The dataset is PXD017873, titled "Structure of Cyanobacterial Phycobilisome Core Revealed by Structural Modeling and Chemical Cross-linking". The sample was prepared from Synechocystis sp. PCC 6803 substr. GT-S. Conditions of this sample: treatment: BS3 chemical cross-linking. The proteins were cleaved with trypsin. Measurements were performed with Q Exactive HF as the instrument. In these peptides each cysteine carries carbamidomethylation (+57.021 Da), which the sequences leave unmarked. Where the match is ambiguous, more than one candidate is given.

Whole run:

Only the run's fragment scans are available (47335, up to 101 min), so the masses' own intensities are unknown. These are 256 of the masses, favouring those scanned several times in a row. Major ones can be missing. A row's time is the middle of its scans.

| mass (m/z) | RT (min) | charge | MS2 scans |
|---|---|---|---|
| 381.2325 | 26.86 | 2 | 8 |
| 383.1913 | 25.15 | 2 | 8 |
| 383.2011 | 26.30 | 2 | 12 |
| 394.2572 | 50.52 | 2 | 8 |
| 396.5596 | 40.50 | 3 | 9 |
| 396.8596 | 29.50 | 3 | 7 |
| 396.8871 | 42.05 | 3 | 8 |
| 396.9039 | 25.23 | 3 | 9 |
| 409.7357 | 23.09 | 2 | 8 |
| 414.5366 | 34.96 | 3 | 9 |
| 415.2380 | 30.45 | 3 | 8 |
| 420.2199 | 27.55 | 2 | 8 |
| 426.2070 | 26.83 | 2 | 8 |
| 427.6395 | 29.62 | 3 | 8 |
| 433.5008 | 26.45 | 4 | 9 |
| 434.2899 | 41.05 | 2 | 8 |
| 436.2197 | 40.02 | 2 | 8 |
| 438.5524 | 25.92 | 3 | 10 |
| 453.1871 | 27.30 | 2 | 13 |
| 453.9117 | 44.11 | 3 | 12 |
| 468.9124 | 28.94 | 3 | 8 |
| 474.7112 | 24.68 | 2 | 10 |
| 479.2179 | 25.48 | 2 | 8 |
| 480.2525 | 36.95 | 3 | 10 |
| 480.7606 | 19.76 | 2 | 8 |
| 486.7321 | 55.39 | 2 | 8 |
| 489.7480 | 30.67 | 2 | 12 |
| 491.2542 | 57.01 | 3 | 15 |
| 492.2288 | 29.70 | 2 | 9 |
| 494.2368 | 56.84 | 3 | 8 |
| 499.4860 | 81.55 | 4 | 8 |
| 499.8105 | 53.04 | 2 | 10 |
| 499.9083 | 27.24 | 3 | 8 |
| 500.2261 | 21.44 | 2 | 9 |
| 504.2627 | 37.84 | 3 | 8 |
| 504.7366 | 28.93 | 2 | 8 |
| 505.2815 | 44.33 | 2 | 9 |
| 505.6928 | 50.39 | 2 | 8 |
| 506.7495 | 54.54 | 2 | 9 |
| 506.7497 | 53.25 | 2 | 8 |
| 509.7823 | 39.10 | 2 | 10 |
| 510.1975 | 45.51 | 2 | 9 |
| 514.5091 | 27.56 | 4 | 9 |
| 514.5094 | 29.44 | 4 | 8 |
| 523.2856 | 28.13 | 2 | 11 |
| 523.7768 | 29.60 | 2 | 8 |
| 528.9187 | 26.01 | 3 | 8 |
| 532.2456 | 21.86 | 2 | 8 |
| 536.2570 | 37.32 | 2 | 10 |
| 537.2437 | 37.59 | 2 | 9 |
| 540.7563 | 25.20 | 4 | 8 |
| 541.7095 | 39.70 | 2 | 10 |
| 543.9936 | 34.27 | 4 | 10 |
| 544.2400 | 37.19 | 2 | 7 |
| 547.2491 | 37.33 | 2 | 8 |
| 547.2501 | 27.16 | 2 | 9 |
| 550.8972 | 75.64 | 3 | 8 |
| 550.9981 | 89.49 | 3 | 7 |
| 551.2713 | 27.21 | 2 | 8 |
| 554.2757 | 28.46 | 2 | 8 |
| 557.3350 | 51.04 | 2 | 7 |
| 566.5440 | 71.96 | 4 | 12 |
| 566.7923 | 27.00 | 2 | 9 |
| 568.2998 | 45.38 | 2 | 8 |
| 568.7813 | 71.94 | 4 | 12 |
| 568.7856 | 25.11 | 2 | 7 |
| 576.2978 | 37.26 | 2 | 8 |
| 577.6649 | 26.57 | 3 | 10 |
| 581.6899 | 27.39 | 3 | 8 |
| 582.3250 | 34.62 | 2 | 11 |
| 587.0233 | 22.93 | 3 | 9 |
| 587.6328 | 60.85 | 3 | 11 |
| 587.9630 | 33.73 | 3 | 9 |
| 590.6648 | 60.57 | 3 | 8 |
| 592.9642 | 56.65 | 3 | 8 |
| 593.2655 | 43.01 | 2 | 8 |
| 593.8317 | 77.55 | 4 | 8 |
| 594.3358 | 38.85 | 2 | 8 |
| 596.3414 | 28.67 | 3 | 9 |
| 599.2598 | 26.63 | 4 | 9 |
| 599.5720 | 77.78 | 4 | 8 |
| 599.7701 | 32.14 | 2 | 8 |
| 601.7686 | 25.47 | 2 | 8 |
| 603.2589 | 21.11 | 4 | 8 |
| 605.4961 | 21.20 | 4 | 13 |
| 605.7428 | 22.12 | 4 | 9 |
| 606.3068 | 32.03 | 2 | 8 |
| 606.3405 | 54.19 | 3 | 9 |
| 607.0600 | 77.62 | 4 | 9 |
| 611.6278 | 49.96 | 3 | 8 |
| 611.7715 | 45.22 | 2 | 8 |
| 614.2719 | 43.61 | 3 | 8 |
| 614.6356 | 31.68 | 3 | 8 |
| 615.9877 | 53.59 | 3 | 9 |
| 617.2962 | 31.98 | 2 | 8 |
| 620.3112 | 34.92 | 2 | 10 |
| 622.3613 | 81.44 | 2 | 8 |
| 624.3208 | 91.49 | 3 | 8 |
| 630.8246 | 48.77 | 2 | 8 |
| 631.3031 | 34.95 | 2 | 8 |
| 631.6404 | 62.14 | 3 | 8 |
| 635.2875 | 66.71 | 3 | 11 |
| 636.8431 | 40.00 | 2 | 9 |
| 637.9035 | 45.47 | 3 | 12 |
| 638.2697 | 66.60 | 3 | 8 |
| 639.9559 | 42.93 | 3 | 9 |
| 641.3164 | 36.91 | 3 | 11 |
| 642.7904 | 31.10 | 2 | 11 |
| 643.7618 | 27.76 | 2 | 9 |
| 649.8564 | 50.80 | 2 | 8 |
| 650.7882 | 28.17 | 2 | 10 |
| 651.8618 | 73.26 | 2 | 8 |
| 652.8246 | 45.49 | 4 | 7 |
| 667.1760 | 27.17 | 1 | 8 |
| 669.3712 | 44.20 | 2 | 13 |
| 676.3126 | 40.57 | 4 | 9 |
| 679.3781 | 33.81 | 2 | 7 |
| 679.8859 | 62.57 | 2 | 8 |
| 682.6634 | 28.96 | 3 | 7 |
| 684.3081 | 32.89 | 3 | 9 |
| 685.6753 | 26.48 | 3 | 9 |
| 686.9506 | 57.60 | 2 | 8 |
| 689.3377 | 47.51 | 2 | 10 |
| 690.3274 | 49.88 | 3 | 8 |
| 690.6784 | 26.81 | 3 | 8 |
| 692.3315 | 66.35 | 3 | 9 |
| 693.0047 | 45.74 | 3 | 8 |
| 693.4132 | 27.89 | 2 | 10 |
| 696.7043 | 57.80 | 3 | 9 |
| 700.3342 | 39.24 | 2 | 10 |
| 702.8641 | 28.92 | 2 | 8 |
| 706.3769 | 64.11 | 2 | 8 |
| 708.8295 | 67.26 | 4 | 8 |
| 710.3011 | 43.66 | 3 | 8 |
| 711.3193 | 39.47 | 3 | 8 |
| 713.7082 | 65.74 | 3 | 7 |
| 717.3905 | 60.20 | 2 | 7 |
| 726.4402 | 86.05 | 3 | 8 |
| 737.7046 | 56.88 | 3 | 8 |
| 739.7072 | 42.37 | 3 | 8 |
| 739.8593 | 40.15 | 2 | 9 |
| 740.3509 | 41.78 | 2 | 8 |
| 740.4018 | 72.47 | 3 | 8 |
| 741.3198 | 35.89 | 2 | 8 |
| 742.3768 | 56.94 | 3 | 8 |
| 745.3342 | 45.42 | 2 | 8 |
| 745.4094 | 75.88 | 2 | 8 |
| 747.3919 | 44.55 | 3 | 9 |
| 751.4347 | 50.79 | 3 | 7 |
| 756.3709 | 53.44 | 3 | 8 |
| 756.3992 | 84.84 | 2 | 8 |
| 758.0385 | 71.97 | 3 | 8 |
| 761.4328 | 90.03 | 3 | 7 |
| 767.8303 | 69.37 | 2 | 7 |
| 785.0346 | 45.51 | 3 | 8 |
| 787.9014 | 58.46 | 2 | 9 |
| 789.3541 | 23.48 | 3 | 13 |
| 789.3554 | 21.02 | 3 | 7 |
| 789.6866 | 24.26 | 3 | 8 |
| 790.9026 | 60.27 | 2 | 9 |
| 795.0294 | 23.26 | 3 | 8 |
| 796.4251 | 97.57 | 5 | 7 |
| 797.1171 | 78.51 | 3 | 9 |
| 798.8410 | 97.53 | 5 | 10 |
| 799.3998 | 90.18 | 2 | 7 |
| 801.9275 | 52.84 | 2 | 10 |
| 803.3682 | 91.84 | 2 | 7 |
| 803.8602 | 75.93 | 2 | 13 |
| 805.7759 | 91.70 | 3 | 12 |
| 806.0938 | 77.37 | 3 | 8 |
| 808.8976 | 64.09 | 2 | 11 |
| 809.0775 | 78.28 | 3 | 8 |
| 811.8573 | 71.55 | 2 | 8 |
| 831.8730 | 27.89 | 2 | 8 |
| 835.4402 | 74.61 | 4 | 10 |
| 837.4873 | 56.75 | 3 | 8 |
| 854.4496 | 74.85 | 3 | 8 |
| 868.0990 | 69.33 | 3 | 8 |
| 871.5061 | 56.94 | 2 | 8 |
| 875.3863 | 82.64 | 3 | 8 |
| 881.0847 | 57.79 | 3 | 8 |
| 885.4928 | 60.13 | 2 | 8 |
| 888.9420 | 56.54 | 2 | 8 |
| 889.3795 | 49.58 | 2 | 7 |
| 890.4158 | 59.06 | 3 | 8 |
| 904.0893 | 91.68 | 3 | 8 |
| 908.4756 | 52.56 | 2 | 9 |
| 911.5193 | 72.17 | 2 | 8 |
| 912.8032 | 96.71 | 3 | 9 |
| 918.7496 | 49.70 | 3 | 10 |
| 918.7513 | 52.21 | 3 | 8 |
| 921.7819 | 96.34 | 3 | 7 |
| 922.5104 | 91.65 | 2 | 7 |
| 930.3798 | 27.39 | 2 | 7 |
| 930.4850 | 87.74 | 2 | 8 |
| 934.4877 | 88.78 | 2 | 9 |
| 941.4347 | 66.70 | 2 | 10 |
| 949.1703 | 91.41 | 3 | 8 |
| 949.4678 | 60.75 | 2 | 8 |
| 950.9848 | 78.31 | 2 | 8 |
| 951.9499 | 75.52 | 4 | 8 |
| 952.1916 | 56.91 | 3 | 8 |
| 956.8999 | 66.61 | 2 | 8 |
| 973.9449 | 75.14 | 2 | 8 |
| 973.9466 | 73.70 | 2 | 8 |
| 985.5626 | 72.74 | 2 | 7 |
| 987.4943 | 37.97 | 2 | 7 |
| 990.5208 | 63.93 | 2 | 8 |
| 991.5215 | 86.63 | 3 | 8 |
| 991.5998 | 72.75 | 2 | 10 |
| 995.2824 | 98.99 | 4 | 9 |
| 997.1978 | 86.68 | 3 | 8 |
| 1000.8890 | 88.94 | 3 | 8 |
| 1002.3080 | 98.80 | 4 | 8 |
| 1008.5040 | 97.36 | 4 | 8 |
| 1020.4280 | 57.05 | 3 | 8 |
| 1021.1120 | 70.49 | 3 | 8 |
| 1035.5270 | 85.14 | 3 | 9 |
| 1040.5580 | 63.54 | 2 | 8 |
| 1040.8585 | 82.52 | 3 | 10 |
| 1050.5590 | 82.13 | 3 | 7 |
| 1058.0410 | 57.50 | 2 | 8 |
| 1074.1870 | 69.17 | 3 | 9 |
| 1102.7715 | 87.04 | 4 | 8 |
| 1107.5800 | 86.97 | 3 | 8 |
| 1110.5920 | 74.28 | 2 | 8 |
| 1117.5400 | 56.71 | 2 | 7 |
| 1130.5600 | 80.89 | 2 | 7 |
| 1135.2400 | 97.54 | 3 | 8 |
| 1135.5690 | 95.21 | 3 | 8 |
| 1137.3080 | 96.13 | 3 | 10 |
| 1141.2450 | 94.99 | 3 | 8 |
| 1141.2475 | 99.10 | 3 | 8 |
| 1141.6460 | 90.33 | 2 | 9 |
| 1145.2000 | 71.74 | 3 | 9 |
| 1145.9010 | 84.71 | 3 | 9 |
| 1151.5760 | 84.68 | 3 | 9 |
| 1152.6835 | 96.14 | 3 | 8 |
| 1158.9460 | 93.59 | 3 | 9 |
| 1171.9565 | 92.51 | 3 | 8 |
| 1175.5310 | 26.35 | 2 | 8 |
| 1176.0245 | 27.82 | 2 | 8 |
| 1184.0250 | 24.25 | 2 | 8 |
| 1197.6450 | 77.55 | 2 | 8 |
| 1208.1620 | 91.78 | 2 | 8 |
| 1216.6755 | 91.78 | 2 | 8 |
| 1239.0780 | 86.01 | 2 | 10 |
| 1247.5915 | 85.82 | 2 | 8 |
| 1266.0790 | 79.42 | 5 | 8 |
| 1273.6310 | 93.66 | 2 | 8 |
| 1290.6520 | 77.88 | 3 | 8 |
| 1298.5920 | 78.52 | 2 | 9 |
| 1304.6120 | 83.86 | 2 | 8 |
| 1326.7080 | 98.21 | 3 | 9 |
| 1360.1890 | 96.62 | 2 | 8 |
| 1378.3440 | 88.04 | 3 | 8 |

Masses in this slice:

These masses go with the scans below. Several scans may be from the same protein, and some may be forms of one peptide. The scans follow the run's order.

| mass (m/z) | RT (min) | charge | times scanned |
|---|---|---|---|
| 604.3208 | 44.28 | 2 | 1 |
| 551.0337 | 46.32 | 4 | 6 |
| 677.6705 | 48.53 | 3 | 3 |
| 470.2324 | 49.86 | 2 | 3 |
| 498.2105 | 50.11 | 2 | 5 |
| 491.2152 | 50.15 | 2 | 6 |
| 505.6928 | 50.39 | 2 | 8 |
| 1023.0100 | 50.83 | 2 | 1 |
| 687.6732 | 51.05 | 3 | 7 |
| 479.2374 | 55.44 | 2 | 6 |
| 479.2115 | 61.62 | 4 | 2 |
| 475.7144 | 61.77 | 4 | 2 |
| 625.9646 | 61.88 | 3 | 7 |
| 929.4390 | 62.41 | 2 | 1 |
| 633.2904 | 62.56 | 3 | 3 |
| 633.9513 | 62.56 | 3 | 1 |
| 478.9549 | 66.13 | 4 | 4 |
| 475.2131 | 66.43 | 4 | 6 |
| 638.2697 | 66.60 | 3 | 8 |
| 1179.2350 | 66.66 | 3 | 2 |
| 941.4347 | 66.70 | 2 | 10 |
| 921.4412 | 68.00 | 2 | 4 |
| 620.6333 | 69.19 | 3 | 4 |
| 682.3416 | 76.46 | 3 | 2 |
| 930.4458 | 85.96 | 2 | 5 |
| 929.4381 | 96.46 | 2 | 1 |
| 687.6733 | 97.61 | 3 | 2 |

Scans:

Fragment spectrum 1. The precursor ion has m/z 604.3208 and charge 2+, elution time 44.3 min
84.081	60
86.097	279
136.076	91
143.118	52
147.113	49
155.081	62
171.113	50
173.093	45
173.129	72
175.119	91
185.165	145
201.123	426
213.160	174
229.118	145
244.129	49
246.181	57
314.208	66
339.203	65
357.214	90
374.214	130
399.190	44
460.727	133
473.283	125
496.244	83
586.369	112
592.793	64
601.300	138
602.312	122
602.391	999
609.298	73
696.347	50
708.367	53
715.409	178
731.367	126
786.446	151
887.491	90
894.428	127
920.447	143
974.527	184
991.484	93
Matched peaks: 86.097 imm(L/I), 136.076 imm(Y), 155.081 y2-H2O, 173.093 y2, 173.129 a2, 201.123 b2, 314.208 b3, 731.367 y7, 894.428 y8
Matches:
  SLLYSDVTRPG 0.75

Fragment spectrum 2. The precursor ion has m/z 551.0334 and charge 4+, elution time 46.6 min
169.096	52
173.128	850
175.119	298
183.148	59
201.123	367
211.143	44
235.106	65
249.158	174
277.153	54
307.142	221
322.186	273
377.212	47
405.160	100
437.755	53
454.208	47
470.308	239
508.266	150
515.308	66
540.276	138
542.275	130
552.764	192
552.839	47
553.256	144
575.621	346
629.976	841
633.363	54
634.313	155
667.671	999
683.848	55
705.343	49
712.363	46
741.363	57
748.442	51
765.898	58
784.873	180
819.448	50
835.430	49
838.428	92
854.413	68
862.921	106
Matched peaks: 173.128 a2, 175.119 y1, 201.123 b2, 249.158 int(LY-CO), 277.153 int(LY), 508.266 y13³⁺, 515.308 y4-H2O, 575.621 y15³⁺, 629.976 y16³⁺, 667.671 y17³⁺, 712.363 y12²⁺, 854.413 y15-NH3²⁺, 862.921 y15²⁺
Matches:
  SLLYSDVTR[Methyl]PGGNMYTTRR 0.20
  SLLYSDVTRPGGNMYTTR[Methyl]R 0.15
Too few site-determining ions to place the modification firmly.

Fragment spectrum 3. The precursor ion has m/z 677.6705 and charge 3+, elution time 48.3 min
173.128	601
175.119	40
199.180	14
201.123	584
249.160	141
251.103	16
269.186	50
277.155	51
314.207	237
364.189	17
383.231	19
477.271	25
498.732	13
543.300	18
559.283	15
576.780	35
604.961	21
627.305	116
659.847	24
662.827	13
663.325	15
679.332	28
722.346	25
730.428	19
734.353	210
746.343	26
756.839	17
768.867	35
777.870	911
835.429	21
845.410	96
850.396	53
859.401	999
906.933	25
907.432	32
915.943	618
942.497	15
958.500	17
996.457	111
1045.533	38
Matched peaks: 173.128 a2, 175.119 y1, 201.123 b2, 249.160 int(LY-CO), 251.103 int(YS), 277.155 int(LY), 314.207 b3, 364.189 int(LYS), 477.271 b4, 498.732 y9²⁺, 576.780 y10²⁺, 627.305 y11²⁺, 679.332 b6, 734.353 y13²⁺, 768.867 y14-H2O²⁺, 777.870 y14²⁺, 850.396 y15-H2O²⁺, 859.401 y15²⁺, 906.933 y16-H2O²⁺, 907.432 y16-NH3²⁺, 915.943 y16²⁺, 996.457 y9
Matches:
  SLLYSDVTRPGGNMYTTR 0.99

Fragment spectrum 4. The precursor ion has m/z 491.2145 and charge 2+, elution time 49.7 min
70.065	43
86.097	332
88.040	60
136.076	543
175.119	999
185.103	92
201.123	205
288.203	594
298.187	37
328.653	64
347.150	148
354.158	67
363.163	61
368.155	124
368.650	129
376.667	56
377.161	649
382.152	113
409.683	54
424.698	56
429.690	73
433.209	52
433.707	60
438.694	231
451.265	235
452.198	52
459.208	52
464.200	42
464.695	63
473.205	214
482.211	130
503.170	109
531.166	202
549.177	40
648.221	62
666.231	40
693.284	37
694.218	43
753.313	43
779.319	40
Matched peaks: 86.097 imm(L/I), 88.040 a1, 136.076 imm(Y), 175.119 y1, 201.123 a2, 288.203 y2, 368.155 y5-H2O²⁺, 368.650 y5-NH3²⁺, 377.161 y5²⁺, 424.698 y6-H2O²⁺, 451.265 y3, 482.211 p-H2O²⁺, 503.170 a4, 531.166 b4, 753.313 y5
Matches:
  DLDYYLR, carrying an aluminium ion in place of three protons (+23.958 Da) at an undetermined site 0.90

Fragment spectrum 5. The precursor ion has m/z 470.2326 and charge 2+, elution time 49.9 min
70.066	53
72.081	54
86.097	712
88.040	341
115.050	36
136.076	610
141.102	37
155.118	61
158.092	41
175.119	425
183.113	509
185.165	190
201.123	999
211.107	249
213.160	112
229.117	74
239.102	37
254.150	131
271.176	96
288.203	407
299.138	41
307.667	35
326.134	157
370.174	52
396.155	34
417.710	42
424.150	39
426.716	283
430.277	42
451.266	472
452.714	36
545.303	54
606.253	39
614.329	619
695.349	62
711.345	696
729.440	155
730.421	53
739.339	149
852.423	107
Against scan 4, this peptide measures about 41.96 Da lighter. The peaks in common include scan 4's y1, y2 and y3. Moved by the same mass: that scan's y5 to 711.345.
Matched peaks: 86.097 imm(L/I), 88.040 a1, 136.076 imm(Y), 158.092 y1-NH3, 175.119 y1, 201.123 a2, 211.107 b2-H2O, 229.117 b2, 271.176 y2-NH3, 288.203 y2, 307.667 y4²⁺, 326.134 b3, 424.150 int(D[Dehydrated]YY), 451.266 y3, 614.329 y4, 711.345 y5
Matches:
  DLD[Dehydrated]YYLR 0.90

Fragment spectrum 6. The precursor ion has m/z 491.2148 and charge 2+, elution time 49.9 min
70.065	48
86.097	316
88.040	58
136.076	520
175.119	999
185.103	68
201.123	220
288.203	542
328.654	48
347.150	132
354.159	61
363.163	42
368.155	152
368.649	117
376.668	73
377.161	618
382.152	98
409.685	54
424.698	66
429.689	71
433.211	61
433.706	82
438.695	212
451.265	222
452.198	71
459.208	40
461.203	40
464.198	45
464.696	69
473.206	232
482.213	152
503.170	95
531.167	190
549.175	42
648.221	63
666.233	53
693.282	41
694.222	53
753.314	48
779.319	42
Same precursor as scan 4 and at about the same time. Shared peaks include that scan's b4, y1, y2, y3, y5 and y5²⁺.
Matched peaks: 86.097 imm(L/I), 88.040 a1, 136.076 imm(Y), 175.119 y1, 201.123 a2, 288.203 y2, 368.155 y5-H2O²⁺, 368.649 y5-NH3²⁺, 377.161 y5²⁺, 424.698 y6-H2O²⁺, 433.706 y6²⁺, 451.265 y3, 482.213 p-H2O²⁺, 503.170 a4, 531.167 b4, 666.233 a5, 694.222 b5, 753.314 y5
Matches:
  DLDYYLR with an aluminium ion in place of three protons (+23.958 Da) (unlocalised) 0.90

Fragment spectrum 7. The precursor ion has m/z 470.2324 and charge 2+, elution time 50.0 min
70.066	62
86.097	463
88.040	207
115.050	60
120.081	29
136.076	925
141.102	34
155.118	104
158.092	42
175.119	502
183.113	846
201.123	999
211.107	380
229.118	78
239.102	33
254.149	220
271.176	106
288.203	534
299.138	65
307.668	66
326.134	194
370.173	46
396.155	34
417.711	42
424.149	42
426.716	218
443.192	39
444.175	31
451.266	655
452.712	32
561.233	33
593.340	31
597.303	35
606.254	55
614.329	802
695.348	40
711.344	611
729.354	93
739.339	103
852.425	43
The same precursor as scan 5 and at about the same time. Shared peaks include that scan's b2, b3, y1, y2, y3, y4, y4²⁺ and y5.
Matched peaks: 86.097 imm(L/I), 88.040 a1, 136.076 imm(Y), 158.092 y1-NH3, 175.119 y1, 201.123 a2, 211.107 b2-H2O, 229.118 b2, 271.176 y2-NH3, 288.203 y2, 307.668 y4²⁺, 326.134 b3, 424.149 int(D[Dehydrated]YY), 451.266 y3, 597.303 y4-NH3, 614.329 y4, 711.344 y5
Matches:
  DLD[Dehydrated]YYLR 0.80
  D[Dehydrated]LDYYLR 0.05
Too few site-determining ions to place the modification firmly.

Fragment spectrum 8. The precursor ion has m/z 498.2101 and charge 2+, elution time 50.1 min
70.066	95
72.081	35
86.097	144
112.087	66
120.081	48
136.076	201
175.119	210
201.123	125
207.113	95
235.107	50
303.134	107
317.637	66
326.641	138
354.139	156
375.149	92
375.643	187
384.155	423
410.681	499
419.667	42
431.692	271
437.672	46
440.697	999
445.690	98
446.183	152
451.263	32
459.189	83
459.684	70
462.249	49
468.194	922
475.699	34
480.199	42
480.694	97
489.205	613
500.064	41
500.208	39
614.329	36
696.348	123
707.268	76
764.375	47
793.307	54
Relative to scan 6, this peptide measures about 13.99 Da heavier. Shared peaks include scan 6's y1 and y3. Shifted by that mass, divided by the ion's charge: that scan's y5²⁺ to 384.155, y6²⁺ to 440.697.
Matched peaks: 86.097 imm(L/I), 112.087 imm(R-NH3), 136.076 imm(Y), 175.119 y1, 201.123 a2, 375.149 y5-H2O²⁺, 375.643 y5-NH3²⁺, 384.155 y5²⁺, 431.692 y6-H2O²⁺, 440.697 y6²⁺, 451.263 y3, 489.205 p-H2O²⁺, 614.329 y4
Matches:
  DLDYYLR and a calcium ion in place of two protons (+37.947 Da), position not fixed by the fragments 0.90

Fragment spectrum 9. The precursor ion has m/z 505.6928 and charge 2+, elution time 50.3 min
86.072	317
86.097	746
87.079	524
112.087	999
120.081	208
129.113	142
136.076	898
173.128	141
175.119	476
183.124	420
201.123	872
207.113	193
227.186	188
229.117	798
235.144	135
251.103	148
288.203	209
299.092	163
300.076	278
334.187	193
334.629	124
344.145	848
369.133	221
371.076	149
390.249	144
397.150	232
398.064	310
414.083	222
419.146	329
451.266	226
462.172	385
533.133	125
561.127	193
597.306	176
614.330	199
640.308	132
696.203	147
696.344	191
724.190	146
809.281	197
Compared with scan 8, the neutral mass is about 14.97 Da heavier. Shared peaks include scan 8's y1, y3 and y4.
Matched peaks: 86.097 imm(L/I), 112.087 imm(R-NH3), 129.113 imm(R), 136.076 imm(Y), 175.119 y1, 201.123 a2, 229.117 b2, 288.203 y2, 451.266 y3, 597.306 y4-NH3, 614.330 y4
Matches:
  DLDYYLR + an iron(III) ion in place of three protons (+52.911 Da) (site open) 0.90

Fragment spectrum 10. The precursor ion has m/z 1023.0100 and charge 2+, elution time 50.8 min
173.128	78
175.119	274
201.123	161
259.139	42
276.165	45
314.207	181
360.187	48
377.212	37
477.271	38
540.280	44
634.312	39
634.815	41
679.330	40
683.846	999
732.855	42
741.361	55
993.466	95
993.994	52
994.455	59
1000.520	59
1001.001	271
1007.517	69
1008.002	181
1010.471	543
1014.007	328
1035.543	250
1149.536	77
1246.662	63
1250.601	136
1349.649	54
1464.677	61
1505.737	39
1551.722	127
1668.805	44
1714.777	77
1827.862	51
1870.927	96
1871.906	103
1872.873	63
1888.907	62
Matched peaks: -
Matches: unknown

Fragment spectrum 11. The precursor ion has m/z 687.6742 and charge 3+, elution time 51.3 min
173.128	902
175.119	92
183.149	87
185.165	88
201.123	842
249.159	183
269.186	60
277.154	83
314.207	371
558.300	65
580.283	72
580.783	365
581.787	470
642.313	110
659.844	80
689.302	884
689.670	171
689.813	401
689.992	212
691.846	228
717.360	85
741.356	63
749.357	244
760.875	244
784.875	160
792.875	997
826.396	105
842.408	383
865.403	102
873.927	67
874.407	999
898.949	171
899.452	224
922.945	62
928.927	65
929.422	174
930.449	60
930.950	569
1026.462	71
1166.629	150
Matched peaks: 173.128 a2, 175.119 y1, 201.123 b2, 249.159 int(LY-CO), 277.154 int(LY), 314.207 b3, 642.313 y11²⁺, 659.844 y12-CH4SO²⁺, 691.846 y12²⁺, 717.360 y13-CH4SO²⁺, 749.357 y13²⁺, 760.875 y14-CH4SO²⁺, 792.875 y14²⁺, 842.408 y15-CH4SO²⁺, 865.403 y15-H2O²⁺, 874.407 y15²⁺, 898.949 y16-CH4SO²⁺, 899.452 y16-CH4SO²⁺ 13C, 930.950 y16²⁺
Matches:
  SLLYSDVTR[Methyl]PGGNM[Oxidation]YTTR 0.15
  SLLYSDVTRPGGNM[Oxidation]YTTR[Methyl] 0.10
Too few site-determining ions to place the modification firmly.

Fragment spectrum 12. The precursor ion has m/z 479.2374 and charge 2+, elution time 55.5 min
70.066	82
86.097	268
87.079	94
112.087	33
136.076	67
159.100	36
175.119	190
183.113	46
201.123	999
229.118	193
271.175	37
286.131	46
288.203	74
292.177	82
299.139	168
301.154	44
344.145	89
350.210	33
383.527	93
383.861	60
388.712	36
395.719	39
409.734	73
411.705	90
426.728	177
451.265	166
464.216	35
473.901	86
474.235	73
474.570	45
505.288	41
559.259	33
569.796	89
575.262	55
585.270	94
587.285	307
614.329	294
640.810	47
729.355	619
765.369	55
Against scan 5, this peptide measures about 18.01 Da heavier. The peaks in common include that scan's b2, y1, y2, y3 and y4. Moved by the same mass: scan 5's b3 to 344.145, y5 to 729.355.
Matched peaks: 86.097 imm(L/I), 112.087 imm(R-NH3), 136.076 imm(Y), 175.119 y1, 201.123 a2, 229.118 b2, 271.175 y2-NH3, 288.203 y2, 344.145 b3, 451.265 y3, 614.329 y4, 729.355 y5
Matches:
  DLDYYLR 0.99

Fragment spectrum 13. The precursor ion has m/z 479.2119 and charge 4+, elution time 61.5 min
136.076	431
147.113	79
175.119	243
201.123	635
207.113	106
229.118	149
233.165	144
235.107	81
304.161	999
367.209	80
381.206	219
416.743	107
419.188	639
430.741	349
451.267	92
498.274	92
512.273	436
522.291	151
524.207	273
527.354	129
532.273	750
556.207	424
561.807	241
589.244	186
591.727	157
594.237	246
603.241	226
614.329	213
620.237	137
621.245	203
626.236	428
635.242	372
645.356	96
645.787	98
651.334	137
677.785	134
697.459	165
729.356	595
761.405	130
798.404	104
Matched peaks: 136.076 imm(Y), 175.119 y1, 207.113 a2, 235.107 b2, 304.161 y2, 419.188 y3, 532.273 y4, 645.356 y5
Matches:
  YATYAM[Oxidation]LAGDASILDER with a calcium ion in place of two protons (+37.947 Da) (unlocalised) 0.40

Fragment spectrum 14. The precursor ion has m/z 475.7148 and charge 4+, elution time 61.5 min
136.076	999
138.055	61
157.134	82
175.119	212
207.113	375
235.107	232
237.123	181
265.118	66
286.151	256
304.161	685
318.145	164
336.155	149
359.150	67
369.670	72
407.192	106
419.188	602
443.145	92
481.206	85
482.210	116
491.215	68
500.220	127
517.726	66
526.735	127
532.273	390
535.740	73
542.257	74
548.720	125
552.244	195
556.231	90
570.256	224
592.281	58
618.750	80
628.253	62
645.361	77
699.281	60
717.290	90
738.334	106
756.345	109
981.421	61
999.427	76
Matched peaks: 136.076 imm(Y), 175.119 y1, 207.113 a2, 235.107 b2, 237.123 int(TY-CO), 265.118 int(TY), 286.151 y2-H2O, 304.161 y2, 318.145 b3-H2O, 336.155 b3, 407.192 int(ATYA), 419.188 y3, 481.206 b4-H2O, 491.215 y9-H2O²⁺, 500.220 y9²⁺, 526.735 y10-H2O²⁺, 532.273 y4, 535.740 y10²⁺, 542.257 a5, 552.244 b5-H2O, 570.256 b5, 592.281 y11²⁺, 645.361 y5, 699.281 b6-H2O, 717.290 b6, 981.421 y9-H2O, 999.427 y9
Matches:
  YATYAM[Oxidation]LAGDASILDER plus an aluminium ion in place of three protons (+23.958 Da), site not determined 0.90

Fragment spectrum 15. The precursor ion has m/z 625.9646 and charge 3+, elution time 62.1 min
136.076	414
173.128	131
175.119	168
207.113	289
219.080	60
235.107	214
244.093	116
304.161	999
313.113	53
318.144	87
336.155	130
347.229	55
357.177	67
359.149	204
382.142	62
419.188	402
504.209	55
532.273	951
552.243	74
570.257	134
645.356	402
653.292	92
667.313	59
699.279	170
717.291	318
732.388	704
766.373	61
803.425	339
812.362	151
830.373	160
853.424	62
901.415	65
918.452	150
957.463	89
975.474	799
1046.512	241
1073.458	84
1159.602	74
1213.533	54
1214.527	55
Relative to scan 14, this peptide measures about 23.96 Da lighter. Recurring here: scan 14's b3, b5, b6, y1, y2, y3, y4 and y5. Shifted by that mass: that scan's y9 to 975.474.
Matched peaks: 136.076 imm(Y), 175.119 y1, 207.113 a2, 219.080 int(AM[Oxidation]), 235.107 b2, 244.093 int(AGD), 304.161 y2, 318.144 b3-H2O, 336.155 b3, 357.177 int(LAGD), 382.142 int(YAM[Oxidation]), 419.188 y3, 532.273 y4, 552.243 b5-H2O, 570.257 b5, 645.356 y5, 653.292 b6-CH4SO, 699.279 b6-H2O, 717.291 b6, 732.388 y6, 766.373 b7-CH4SO, 803.425 y7, 812.362 b7-H2O, 830.373 b7, 901.415 b8, 918.452 y8, 957.463 y9-H2O, 975.474 y9, 1046.512 y10, 1073.458 b10, 1159.602 y11
Matches:
  YATYAM[Oxidation]LAGDASILDER 0.99

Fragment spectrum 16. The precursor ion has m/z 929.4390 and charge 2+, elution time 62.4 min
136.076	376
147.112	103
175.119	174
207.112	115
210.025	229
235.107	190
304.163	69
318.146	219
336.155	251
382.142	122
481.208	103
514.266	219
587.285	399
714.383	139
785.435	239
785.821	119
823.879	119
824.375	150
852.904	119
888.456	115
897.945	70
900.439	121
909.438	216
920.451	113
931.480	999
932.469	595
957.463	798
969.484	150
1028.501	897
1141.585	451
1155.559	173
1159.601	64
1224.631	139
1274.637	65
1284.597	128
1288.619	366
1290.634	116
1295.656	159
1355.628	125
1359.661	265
Compared with scan 15, the neutral mass is about 18.01 Da lighter. Recurring here: that scan's b2, b3, y1 and y2. Moved by the same mass: scan 15's y4 to 514.266, y6 to 714.383, y8 to 900.439, y9 to 957.463, y10 to 1028.501.
Matched peaks: 136.076 imm(Y), 175.119 y1, 207.112 a2, 235.107 b2, 304.163 y2, 318.146 b3-H2O, 336.155 b3, 382.142 int(YAM[Oxidation]), 481.208 b4-H2O, 514.266 y4, 714.383 y6, 900.439 y8, 957.463 y9, 1028.501 y10, 1141.585 y11, 1288.619 y12, 1295.656 y13-CH4SO, 1359.661 y13
Matches:
  YATYAM[Oxidation]LAGDASILD[Dehydrated]ER 0.85

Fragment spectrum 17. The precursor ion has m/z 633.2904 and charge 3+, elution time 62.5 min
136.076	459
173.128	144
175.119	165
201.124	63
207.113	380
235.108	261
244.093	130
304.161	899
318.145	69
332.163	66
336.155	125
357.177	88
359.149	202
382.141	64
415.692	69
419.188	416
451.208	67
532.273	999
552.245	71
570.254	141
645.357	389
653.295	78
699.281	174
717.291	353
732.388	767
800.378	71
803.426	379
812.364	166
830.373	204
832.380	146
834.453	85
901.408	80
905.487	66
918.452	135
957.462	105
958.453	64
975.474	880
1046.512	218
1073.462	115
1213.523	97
Matched peaks: -
Matches: none found

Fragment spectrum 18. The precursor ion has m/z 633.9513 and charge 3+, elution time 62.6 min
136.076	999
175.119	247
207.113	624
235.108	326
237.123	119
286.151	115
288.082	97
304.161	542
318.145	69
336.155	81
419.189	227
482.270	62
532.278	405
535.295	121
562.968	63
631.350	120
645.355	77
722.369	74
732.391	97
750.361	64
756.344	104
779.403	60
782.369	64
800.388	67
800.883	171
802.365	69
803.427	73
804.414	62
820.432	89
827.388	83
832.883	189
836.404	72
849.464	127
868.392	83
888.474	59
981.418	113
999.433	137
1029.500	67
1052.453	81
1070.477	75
Same neutral mass as scan 14, in a different charge state. Recurring here: that scan's b2, b3, y1, y2, y3, y4, y5 and y9.
Matched peaks: 136.076 imm(Y), 175.119 y1, 207.113 a2, 235.108 b2, 286.151 y2-H2O, 304.161 y2, 318.145 b3-H2O, 336.155 b3, 419.189 y3, 532.278 y4, 645.355 y5, 732.391 y6, 803.427 y7, 981.418 y9-H2O, 999.433 y9, 1052.453 y10-H2O, 1070.477 y10
Matches:
  YATYAM[Oxidation]LAGDASILDER with an aluminium ion in place of three protons (+23.958 Da); the site is not settled 0.90

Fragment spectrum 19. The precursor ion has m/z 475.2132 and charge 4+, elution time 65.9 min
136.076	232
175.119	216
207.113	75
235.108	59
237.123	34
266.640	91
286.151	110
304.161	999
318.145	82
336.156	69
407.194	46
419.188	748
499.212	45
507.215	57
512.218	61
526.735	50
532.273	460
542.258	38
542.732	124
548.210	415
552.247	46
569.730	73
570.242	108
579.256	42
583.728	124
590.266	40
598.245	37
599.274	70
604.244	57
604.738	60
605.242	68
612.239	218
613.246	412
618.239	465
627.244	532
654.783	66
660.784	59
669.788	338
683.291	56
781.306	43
Against scan 15, this peptide measures about 21.95 Da heavier. The peaks in common include that scan's b2, b3, y1, y2, y3 and y4.
Matched peaks: 136.076 imm(Y), 175.119 y1, 207.113 a2, 235.108 b2, 266.640 y4²⁺, 286.151 y2-H2O, 304.161 y2, 318.145 b3-H2O, 336.156 b3, 407.194 int(ATYA), 419.188 y3, 507.215 y9²⁺, 532.273 y4, 542.732 y10²⁺, 552.247 b5-H2O, 590.266 y11-H2O²⁺, 599.274 y11²⁺, 683.291 b6-H2O
Matches:
  YATYAMLAGDASILDER with a calcium ion in place of two protons (+37.947 Da) (unlocalised) 0.90

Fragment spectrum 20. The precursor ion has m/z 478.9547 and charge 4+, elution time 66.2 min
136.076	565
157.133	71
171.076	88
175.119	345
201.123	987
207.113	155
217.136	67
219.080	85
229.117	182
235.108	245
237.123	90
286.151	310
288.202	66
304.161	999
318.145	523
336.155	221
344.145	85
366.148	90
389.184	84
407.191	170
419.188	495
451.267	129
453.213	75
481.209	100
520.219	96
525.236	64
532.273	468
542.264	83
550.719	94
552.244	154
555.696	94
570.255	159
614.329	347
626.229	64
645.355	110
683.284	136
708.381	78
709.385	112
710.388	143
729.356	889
Relative to scan 19, the neutral mass is about 14.97 Da heavier. Shared peaks include scan 19's b2, b3, y1, y2, y3 and y4.
Matched peaks: 136.076 imm(Y), 175.119 y1, 201.123 int(SI), 207.113 a2, 229.117 int(LD), 235.108 b2, 286.151 y2-H2O, 304.161 y2, 318.145 b3-H2O, 336.155 b3, 366.148 int(YAM), 407.191 int(ATYA), 419.188 y3, 481.209 b4-H2O, 532.273 y4, 542.264 a5, 552.244 b5-H2O, 570.255 b5, 645.355 y5, 683.284 b6-H2O
Matches:
  YATYAMLAGDASILDER plus an iron(III) ion in place of three protons (+52.911 Da), site not determined 0.90

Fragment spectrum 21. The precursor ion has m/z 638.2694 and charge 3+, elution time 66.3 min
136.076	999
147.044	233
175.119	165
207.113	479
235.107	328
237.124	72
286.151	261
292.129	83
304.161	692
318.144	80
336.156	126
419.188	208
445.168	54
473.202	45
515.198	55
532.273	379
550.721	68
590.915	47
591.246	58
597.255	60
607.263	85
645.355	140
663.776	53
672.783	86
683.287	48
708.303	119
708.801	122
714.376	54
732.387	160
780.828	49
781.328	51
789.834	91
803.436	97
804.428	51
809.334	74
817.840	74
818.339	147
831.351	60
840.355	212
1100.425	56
The same neutral mass as scan 20, in a different charge state and at about the same time. Shared peaks include that scan's b2, b3, y1, y2, y3, y4 and y5.
Matched peaks: 136.076 imm(Y), 175.119 y1, 207.113 a2, 235.107 b2, 286.151 y2-H2O, 304.161 y2, 318.144 b3-H2O, 336.156 b3, 419.188 y3, 532.273 y4, 645.355 y5, 683.287 b6-H2O, 714.376 y6-H2O, 732.387 y6
Matches:
  YATYAMLAGDASILDER with an iron(III) ion in place of three protons (+52.911 Da); the site is not settled 0.90

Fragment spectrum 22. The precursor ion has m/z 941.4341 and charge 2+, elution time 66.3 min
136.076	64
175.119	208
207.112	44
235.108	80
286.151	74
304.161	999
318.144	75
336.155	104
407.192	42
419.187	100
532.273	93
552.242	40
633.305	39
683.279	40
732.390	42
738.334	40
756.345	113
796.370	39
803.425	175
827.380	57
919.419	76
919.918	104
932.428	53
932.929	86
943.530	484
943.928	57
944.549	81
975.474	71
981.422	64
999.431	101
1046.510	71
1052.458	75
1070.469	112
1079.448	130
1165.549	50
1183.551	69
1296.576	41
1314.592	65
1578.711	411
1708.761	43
Matched peaks: -
Matches: unassigned

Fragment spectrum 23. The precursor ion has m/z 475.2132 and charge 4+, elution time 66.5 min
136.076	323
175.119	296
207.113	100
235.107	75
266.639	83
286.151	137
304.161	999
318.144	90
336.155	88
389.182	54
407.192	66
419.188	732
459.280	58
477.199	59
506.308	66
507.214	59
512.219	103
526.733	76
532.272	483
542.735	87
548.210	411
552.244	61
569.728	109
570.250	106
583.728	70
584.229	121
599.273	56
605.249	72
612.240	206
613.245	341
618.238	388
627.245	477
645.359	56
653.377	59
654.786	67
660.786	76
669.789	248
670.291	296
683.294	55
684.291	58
The same precursor as scan 19. Recurring here: that scan's y1, y2, y3, y4, y4²⁺, y9²⁺, y10²⁺ and y11²⁺.
Matched peaks: 136.076 imm(Y), 175.119 y1, 207.113 a2, 235.107 b2, 266.639 y4²⁺, 286.151 y2-H2O, 304.161 y2, 318.144 b3-H2O, 336.155 b3, 407.192 int(ATYA), 419.188 y3, 507.214 y9²⁺, 532.272 y4, 542.735 y10²⁺, 552.244 b5-H2O, 570.250 b5, 599.273 y11²⁺, 645.359 y5
Matches:
  YATYAMLAGDASILDER and a calcium ion in place of two protons (+37.947 Da), position not fixed by the fragments 0.90

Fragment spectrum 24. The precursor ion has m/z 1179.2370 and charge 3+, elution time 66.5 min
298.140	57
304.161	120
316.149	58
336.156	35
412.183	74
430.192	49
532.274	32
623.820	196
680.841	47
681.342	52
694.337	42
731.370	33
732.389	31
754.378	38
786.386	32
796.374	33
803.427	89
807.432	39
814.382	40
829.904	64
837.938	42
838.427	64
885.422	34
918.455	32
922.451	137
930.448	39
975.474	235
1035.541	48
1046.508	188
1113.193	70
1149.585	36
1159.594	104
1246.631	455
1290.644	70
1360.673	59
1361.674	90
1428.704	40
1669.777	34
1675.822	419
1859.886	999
Matched peaks: 304.161 y2, 336.156 int(YAT), 532.274 y4, 681.342 y13²⁺, 732.389 y6, 803.427 y7, 918.455 y8, 930.448 y17²⁺, 975.474 y9, 1046.508 y10, 1159.594 y11, 1290.644 y12, 1361.674 y13, 1859.886 y17
Matches:
  YAACIRDLDYYLRYATYAMLAGDASILDER via the M+3 peak 0.90

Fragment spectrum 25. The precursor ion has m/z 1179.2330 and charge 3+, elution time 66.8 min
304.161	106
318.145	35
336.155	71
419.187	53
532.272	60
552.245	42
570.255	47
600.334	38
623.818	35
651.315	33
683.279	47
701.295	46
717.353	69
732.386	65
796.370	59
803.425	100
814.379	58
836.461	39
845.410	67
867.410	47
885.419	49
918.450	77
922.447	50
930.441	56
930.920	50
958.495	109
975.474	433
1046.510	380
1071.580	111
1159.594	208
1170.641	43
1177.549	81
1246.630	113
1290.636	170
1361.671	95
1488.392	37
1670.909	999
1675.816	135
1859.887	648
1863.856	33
Matched peaks: 304.161 y2, 318.145 int(YAT-H2O), 336.155 int(YAT), 419.187 y3, 532.272 y4, 717.353 b6-H2O, 732.386 y6, 803.425 y7, 918.450 y8, 930.441 y17²⁺, 975.474 y9, 1046.510 y10, 1159.594 y11, 1290.636 y12, 1361.671 y13, 1859.887 y17
Matches:
  YAACIRDLDYYLRYATYAMLAGDASILDER via the M+3 peak 0.90

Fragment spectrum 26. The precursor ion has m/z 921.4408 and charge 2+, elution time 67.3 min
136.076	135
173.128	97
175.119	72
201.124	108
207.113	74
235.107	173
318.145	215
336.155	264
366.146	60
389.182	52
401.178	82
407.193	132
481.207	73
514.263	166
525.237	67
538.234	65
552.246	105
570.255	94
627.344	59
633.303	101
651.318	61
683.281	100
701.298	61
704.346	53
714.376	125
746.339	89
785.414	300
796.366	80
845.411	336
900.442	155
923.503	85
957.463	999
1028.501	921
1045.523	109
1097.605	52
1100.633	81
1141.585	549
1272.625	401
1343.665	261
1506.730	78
Relative to scan 16, the neutral mass is about 16.00 Da lighter. Shared peaks include scan 16's b3, y1, y4, y6, y8, y9, y10 and y11. Shifted by that mass: that scan's y12 to 1272.625, y13 to 1343.665.
Matched peaks: 136.076 imm(Y), 173.128 int(SI-CO), 175.119 y1, 201.124 int(SI), 207.113 a2, 235.107 b2, 318.145 b3-H2O, 336.155 b3, 366.146 int(YAM), 401.178 y3, 407.193 int(ATYA), 481.207 b4-H2O, 514.263 y4, 552.246 b5-H2O, 570.255 b5, 627.344 y5, 683.281 b6-H2O, 701.298 b6, 714.376 y6, 785.414 y7, 796.366 b7-H2O, 900.442 y8, 957.463 y9, 1028.501 y10, 1141.585 y11, 1272.625 y12, 1343.665 y13, 1506.730 y14
Matches:
  YATYAMLAGDASILD[Dehydrated]ER 0.70
  YATYAMLAGDASILDE[Dehydrated]R 0.15
Too few site-determining ions to place the modification firmly.

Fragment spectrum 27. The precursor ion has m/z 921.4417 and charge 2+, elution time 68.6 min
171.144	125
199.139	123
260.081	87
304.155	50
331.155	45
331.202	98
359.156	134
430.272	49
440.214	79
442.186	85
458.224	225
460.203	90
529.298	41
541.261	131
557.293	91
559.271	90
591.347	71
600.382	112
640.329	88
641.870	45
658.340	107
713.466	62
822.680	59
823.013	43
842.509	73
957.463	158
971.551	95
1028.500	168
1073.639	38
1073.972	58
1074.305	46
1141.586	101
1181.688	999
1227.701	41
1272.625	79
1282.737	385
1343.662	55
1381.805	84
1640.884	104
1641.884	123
Matched peaks: 957.463 y9, 1028.500 y10, 1141.586 y11, 1272.625 y12, 1343.662 y13
Matches:
  YATYAMLAGDASILD[Dehydrated]ER 0.15
  YATYAMLAGD[Dehydrated]ASILDER 0.15
  YATYAMLAGDAS[Dehydrated]ILDER 0.05
Too few site-determining ions to place the modification firmly.

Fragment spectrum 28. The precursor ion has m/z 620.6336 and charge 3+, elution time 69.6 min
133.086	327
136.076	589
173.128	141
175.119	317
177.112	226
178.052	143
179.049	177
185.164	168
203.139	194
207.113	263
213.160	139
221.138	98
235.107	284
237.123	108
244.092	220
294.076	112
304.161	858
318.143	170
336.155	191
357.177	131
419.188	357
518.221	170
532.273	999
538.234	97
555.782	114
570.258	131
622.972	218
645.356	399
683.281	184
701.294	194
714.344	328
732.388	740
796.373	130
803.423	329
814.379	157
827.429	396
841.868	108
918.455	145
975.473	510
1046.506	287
Against scan 15, the neutral mass is about 15.99 Da lighter. Shared peaks include scan 15's y3, y4, y5, y6, y7, y8, y9 and y10. Shifted by that mass: scan 15's b6 to 701.294, b7 to 814.379.
Matched peaks: 136.076 imm(Y), 175.119 y1, 207.113 a2, 235.107 b2, 244.092 int(AGD), 304.161 y2, 318.143 b3-H2O, 336.155 b3, 357.177 int(LAGD), 419.188 y3, 532.273 y4, 570.258 b5, 645.356 y5, 683.281 b6-H2O, 701.294 b6, 732.388 y6, 796.373 b7-H2O, 803.423 y7, 814.379 b7, 918.455 y8, 975.473 y9, 1046.506 y10
Matches:
  YATYAMLAGDASILDER 0.99

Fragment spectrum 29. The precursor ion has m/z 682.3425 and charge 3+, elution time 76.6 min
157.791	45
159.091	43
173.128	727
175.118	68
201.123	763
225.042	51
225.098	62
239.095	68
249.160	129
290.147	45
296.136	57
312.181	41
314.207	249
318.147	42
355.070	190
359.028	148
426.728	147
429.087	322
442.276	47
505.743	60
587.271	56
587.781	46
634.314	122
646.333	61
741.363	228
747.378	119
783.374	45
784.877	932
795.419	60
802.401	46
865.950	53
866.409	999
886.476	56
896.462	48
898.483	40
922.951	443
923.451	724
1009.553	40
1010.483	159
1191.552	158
Matched peaks: -
Matches: no peptide assigned

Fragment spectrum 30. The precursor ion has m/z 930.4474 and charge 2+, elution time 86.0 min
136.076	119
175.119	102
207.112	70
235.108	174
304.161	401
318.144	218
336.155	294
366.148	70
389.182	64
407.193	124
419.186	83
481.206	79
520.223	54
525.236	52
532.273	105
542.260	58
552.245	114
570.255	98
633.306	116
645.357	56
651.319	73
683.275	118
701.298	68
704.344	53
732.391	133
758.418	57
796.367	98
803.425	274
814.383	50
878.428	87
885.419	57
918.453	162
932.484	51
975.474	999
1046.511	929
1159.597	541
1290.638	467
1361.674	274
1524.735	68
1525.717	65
Same neutral mass as scan 28, in a different charge state, but 16 min later. The peaks in common include that scan's y3, y4, y5, y6, y7, y8, y9 and y10.
Matched peaks: 136.076 imm(Y), 175.119 y1, 207.112 a2, 235.108 b2, 304.161 y2, 318.144 b3-H2O, 336.155 b3, 366.148 int(YAM), 407.193 int(ATYA), 419.186 y3, 481.206 b4-H2O, 532.273 y4, 542.260 a5, 552.245 b5-H2O, 570.255 b5, 645.357 y5, 701.298 b6, 732.391 y6, 796.367 b7-H2O, 803.425 y7, 814.383 b7, 885.419 b8, 918.453 y8, 975.474 y9, 1046.511 y10, 1159.597 y11, 1290.638 y12, 1361.674 y13, 1524.735 y14
Matches:
  YATYAMLAGDASILDER 0.99

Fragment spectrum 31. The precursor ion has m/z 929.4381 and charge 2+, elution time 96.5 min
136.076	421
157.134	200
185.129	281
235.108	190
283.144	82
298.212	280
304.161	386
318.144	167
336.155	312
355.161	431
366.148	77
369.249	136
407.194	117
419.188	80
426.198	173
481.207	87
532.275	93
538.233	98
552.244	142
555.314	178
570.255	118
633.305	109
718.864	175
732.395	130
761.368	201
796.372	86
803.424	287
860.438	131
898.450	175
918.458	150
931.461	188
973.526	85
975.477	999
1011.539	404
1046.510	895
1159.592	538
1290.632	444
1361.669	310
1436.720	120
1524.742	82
Matched peaks: 136.076 imm(Y), 157.134 int(LA-CO), 185.129 int(LA), 235.108 b2, 304.161 y2, 318.144 b3, 419.188 y3, 481.207 b4, 532.275 y4, 552.244 b5, 732.395 y6, 803.424 y7, 918.458 y8, 975.477 y9, 1046.510 y10, 1159.592 y11
Matches:
  YAT[Dehydrated]YAM[Oxidation]LAGDASILDER 0.30

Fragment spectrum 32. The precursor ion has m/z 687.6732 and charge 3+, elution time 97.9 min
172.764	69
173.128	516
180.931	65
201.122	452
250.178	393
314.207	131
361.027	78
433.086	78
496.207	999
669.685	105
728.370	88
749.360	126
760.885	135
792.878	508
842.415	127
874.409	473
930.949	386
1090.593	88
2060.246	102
Matched peaks: -
Matches: unknown

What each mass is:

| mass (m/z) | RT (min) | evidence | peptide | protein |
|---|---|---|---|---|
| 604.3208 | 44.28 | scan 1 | SLLYSDVTRPG (uncertain) | apcB, if the peptide is right |
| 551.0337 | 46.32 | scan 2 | SLLYSDVTR[Methyl]PGGNMYTTRR (only a guess) | apcB, if the peptide is right |
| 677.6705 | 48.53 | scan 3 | SLLYSDVTRPGGNMYTTR | apcB |
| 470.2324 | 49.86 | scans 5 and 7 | DLD[Dehydrated]YYLR | apcB |
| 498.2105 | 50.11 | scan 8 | DLDYYLR with a calcium ion in place of two protons (+37.947 Da); the site is not settled | apcB |
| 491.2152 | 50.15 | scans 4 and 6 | DLDYYLR and an aluminium ion in place of three protons (+23.958 Da), position not fixed by the fragments | apcB |
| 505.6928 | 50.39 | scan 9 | DLDYYLR plus an iron(III) ion in place of three protons (+52.911 Da), site not determined | apcB |
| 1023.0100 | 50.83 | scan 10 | unknown | - |
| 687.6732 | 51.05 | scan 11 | SLLYSDVTR[Methyl]PGGNM[Oxidation]YTTR (only a guess) | apcB, if the peptide is right |
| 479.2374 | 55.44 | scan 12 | DLDYYLR | apcB |
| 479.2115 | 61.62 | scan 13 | YATYAM[Oxidation]LAGDASILDER with a calcium ion in place of two protons (+37.947 Da) (unlocalised) (only a guess) | apcB, if the peptide is right |
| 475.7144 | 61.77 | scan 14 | YATYAM[Oxidation]LAGDASILDER + an aluminium ion in place of three protons (+23.958 Da) (site open) | apcB |
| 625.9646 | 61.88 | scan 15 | YATYAM[Oxidation]LAGDASILDER | apcB |
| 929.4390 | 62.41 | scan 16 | YATYAM[Oxidation]LAGDASILD[Dehydrated]ER | apcB |
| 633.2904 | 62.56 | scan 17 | unknown | - |
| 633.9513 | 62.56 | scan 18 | YATYAM[Oxidation]LAGDASILDER + an aluminium ion in place of three protons (+23.958 Da) (site open) | apcB |
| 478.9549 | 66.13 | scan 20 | YATYAMLAGDASILDER, carrying an iron(III) ion in place of three protons (+52.911 Da) at an undetermined site | apcB |
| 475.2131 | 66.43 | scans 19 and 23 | YATYAMLAGDASILDER + a calcium ion in place of two protons (+37.947 Da) (site open) | apcB |
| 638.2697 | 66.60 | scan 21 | YATYAMLAGDASILDER with an iron(III) ion in place of three protons (+52.911 Da) (unlocalised) | apcB |
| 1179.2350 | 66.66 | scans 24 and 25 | YAACIRDLDYYLRYATYAMLAGDASILDER via the M+3 peak | apcB |
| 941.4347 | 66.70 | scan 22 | unknown | - |
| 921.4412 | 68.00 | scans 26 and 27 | YATYAMLAGDASILD[Dehydrated]ER (site uncertain) | apcB |
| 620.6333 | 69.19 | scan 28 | YATYAMLAGDASILDER | apcB |
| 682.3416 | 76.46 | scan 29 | unknown | - |
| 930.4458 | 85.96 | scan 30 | YATYAMLAGDASILDER | apcB |
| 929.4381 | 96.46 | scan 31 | YAT[Dehydrated]YAM[Oxidation]LAGDASILDER (only a guess) | apcB, if the peptide is right |
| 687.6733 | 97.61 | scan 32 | unknown | - |

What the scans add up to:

- Scans 3, 4, 5, 6, 7, 8, 9, 12, 14, 15, 16, 18, 19, 20, 21, 23, 24, 25, 26, 28 and 30: 4 peptides of Allophycocyanin beta chain (apcB, Q01952). These scans cover residues 59-76 and 78-107 of its 161 residues. Scans 1, 2, 11, 13, 27 and 31 may belong here too.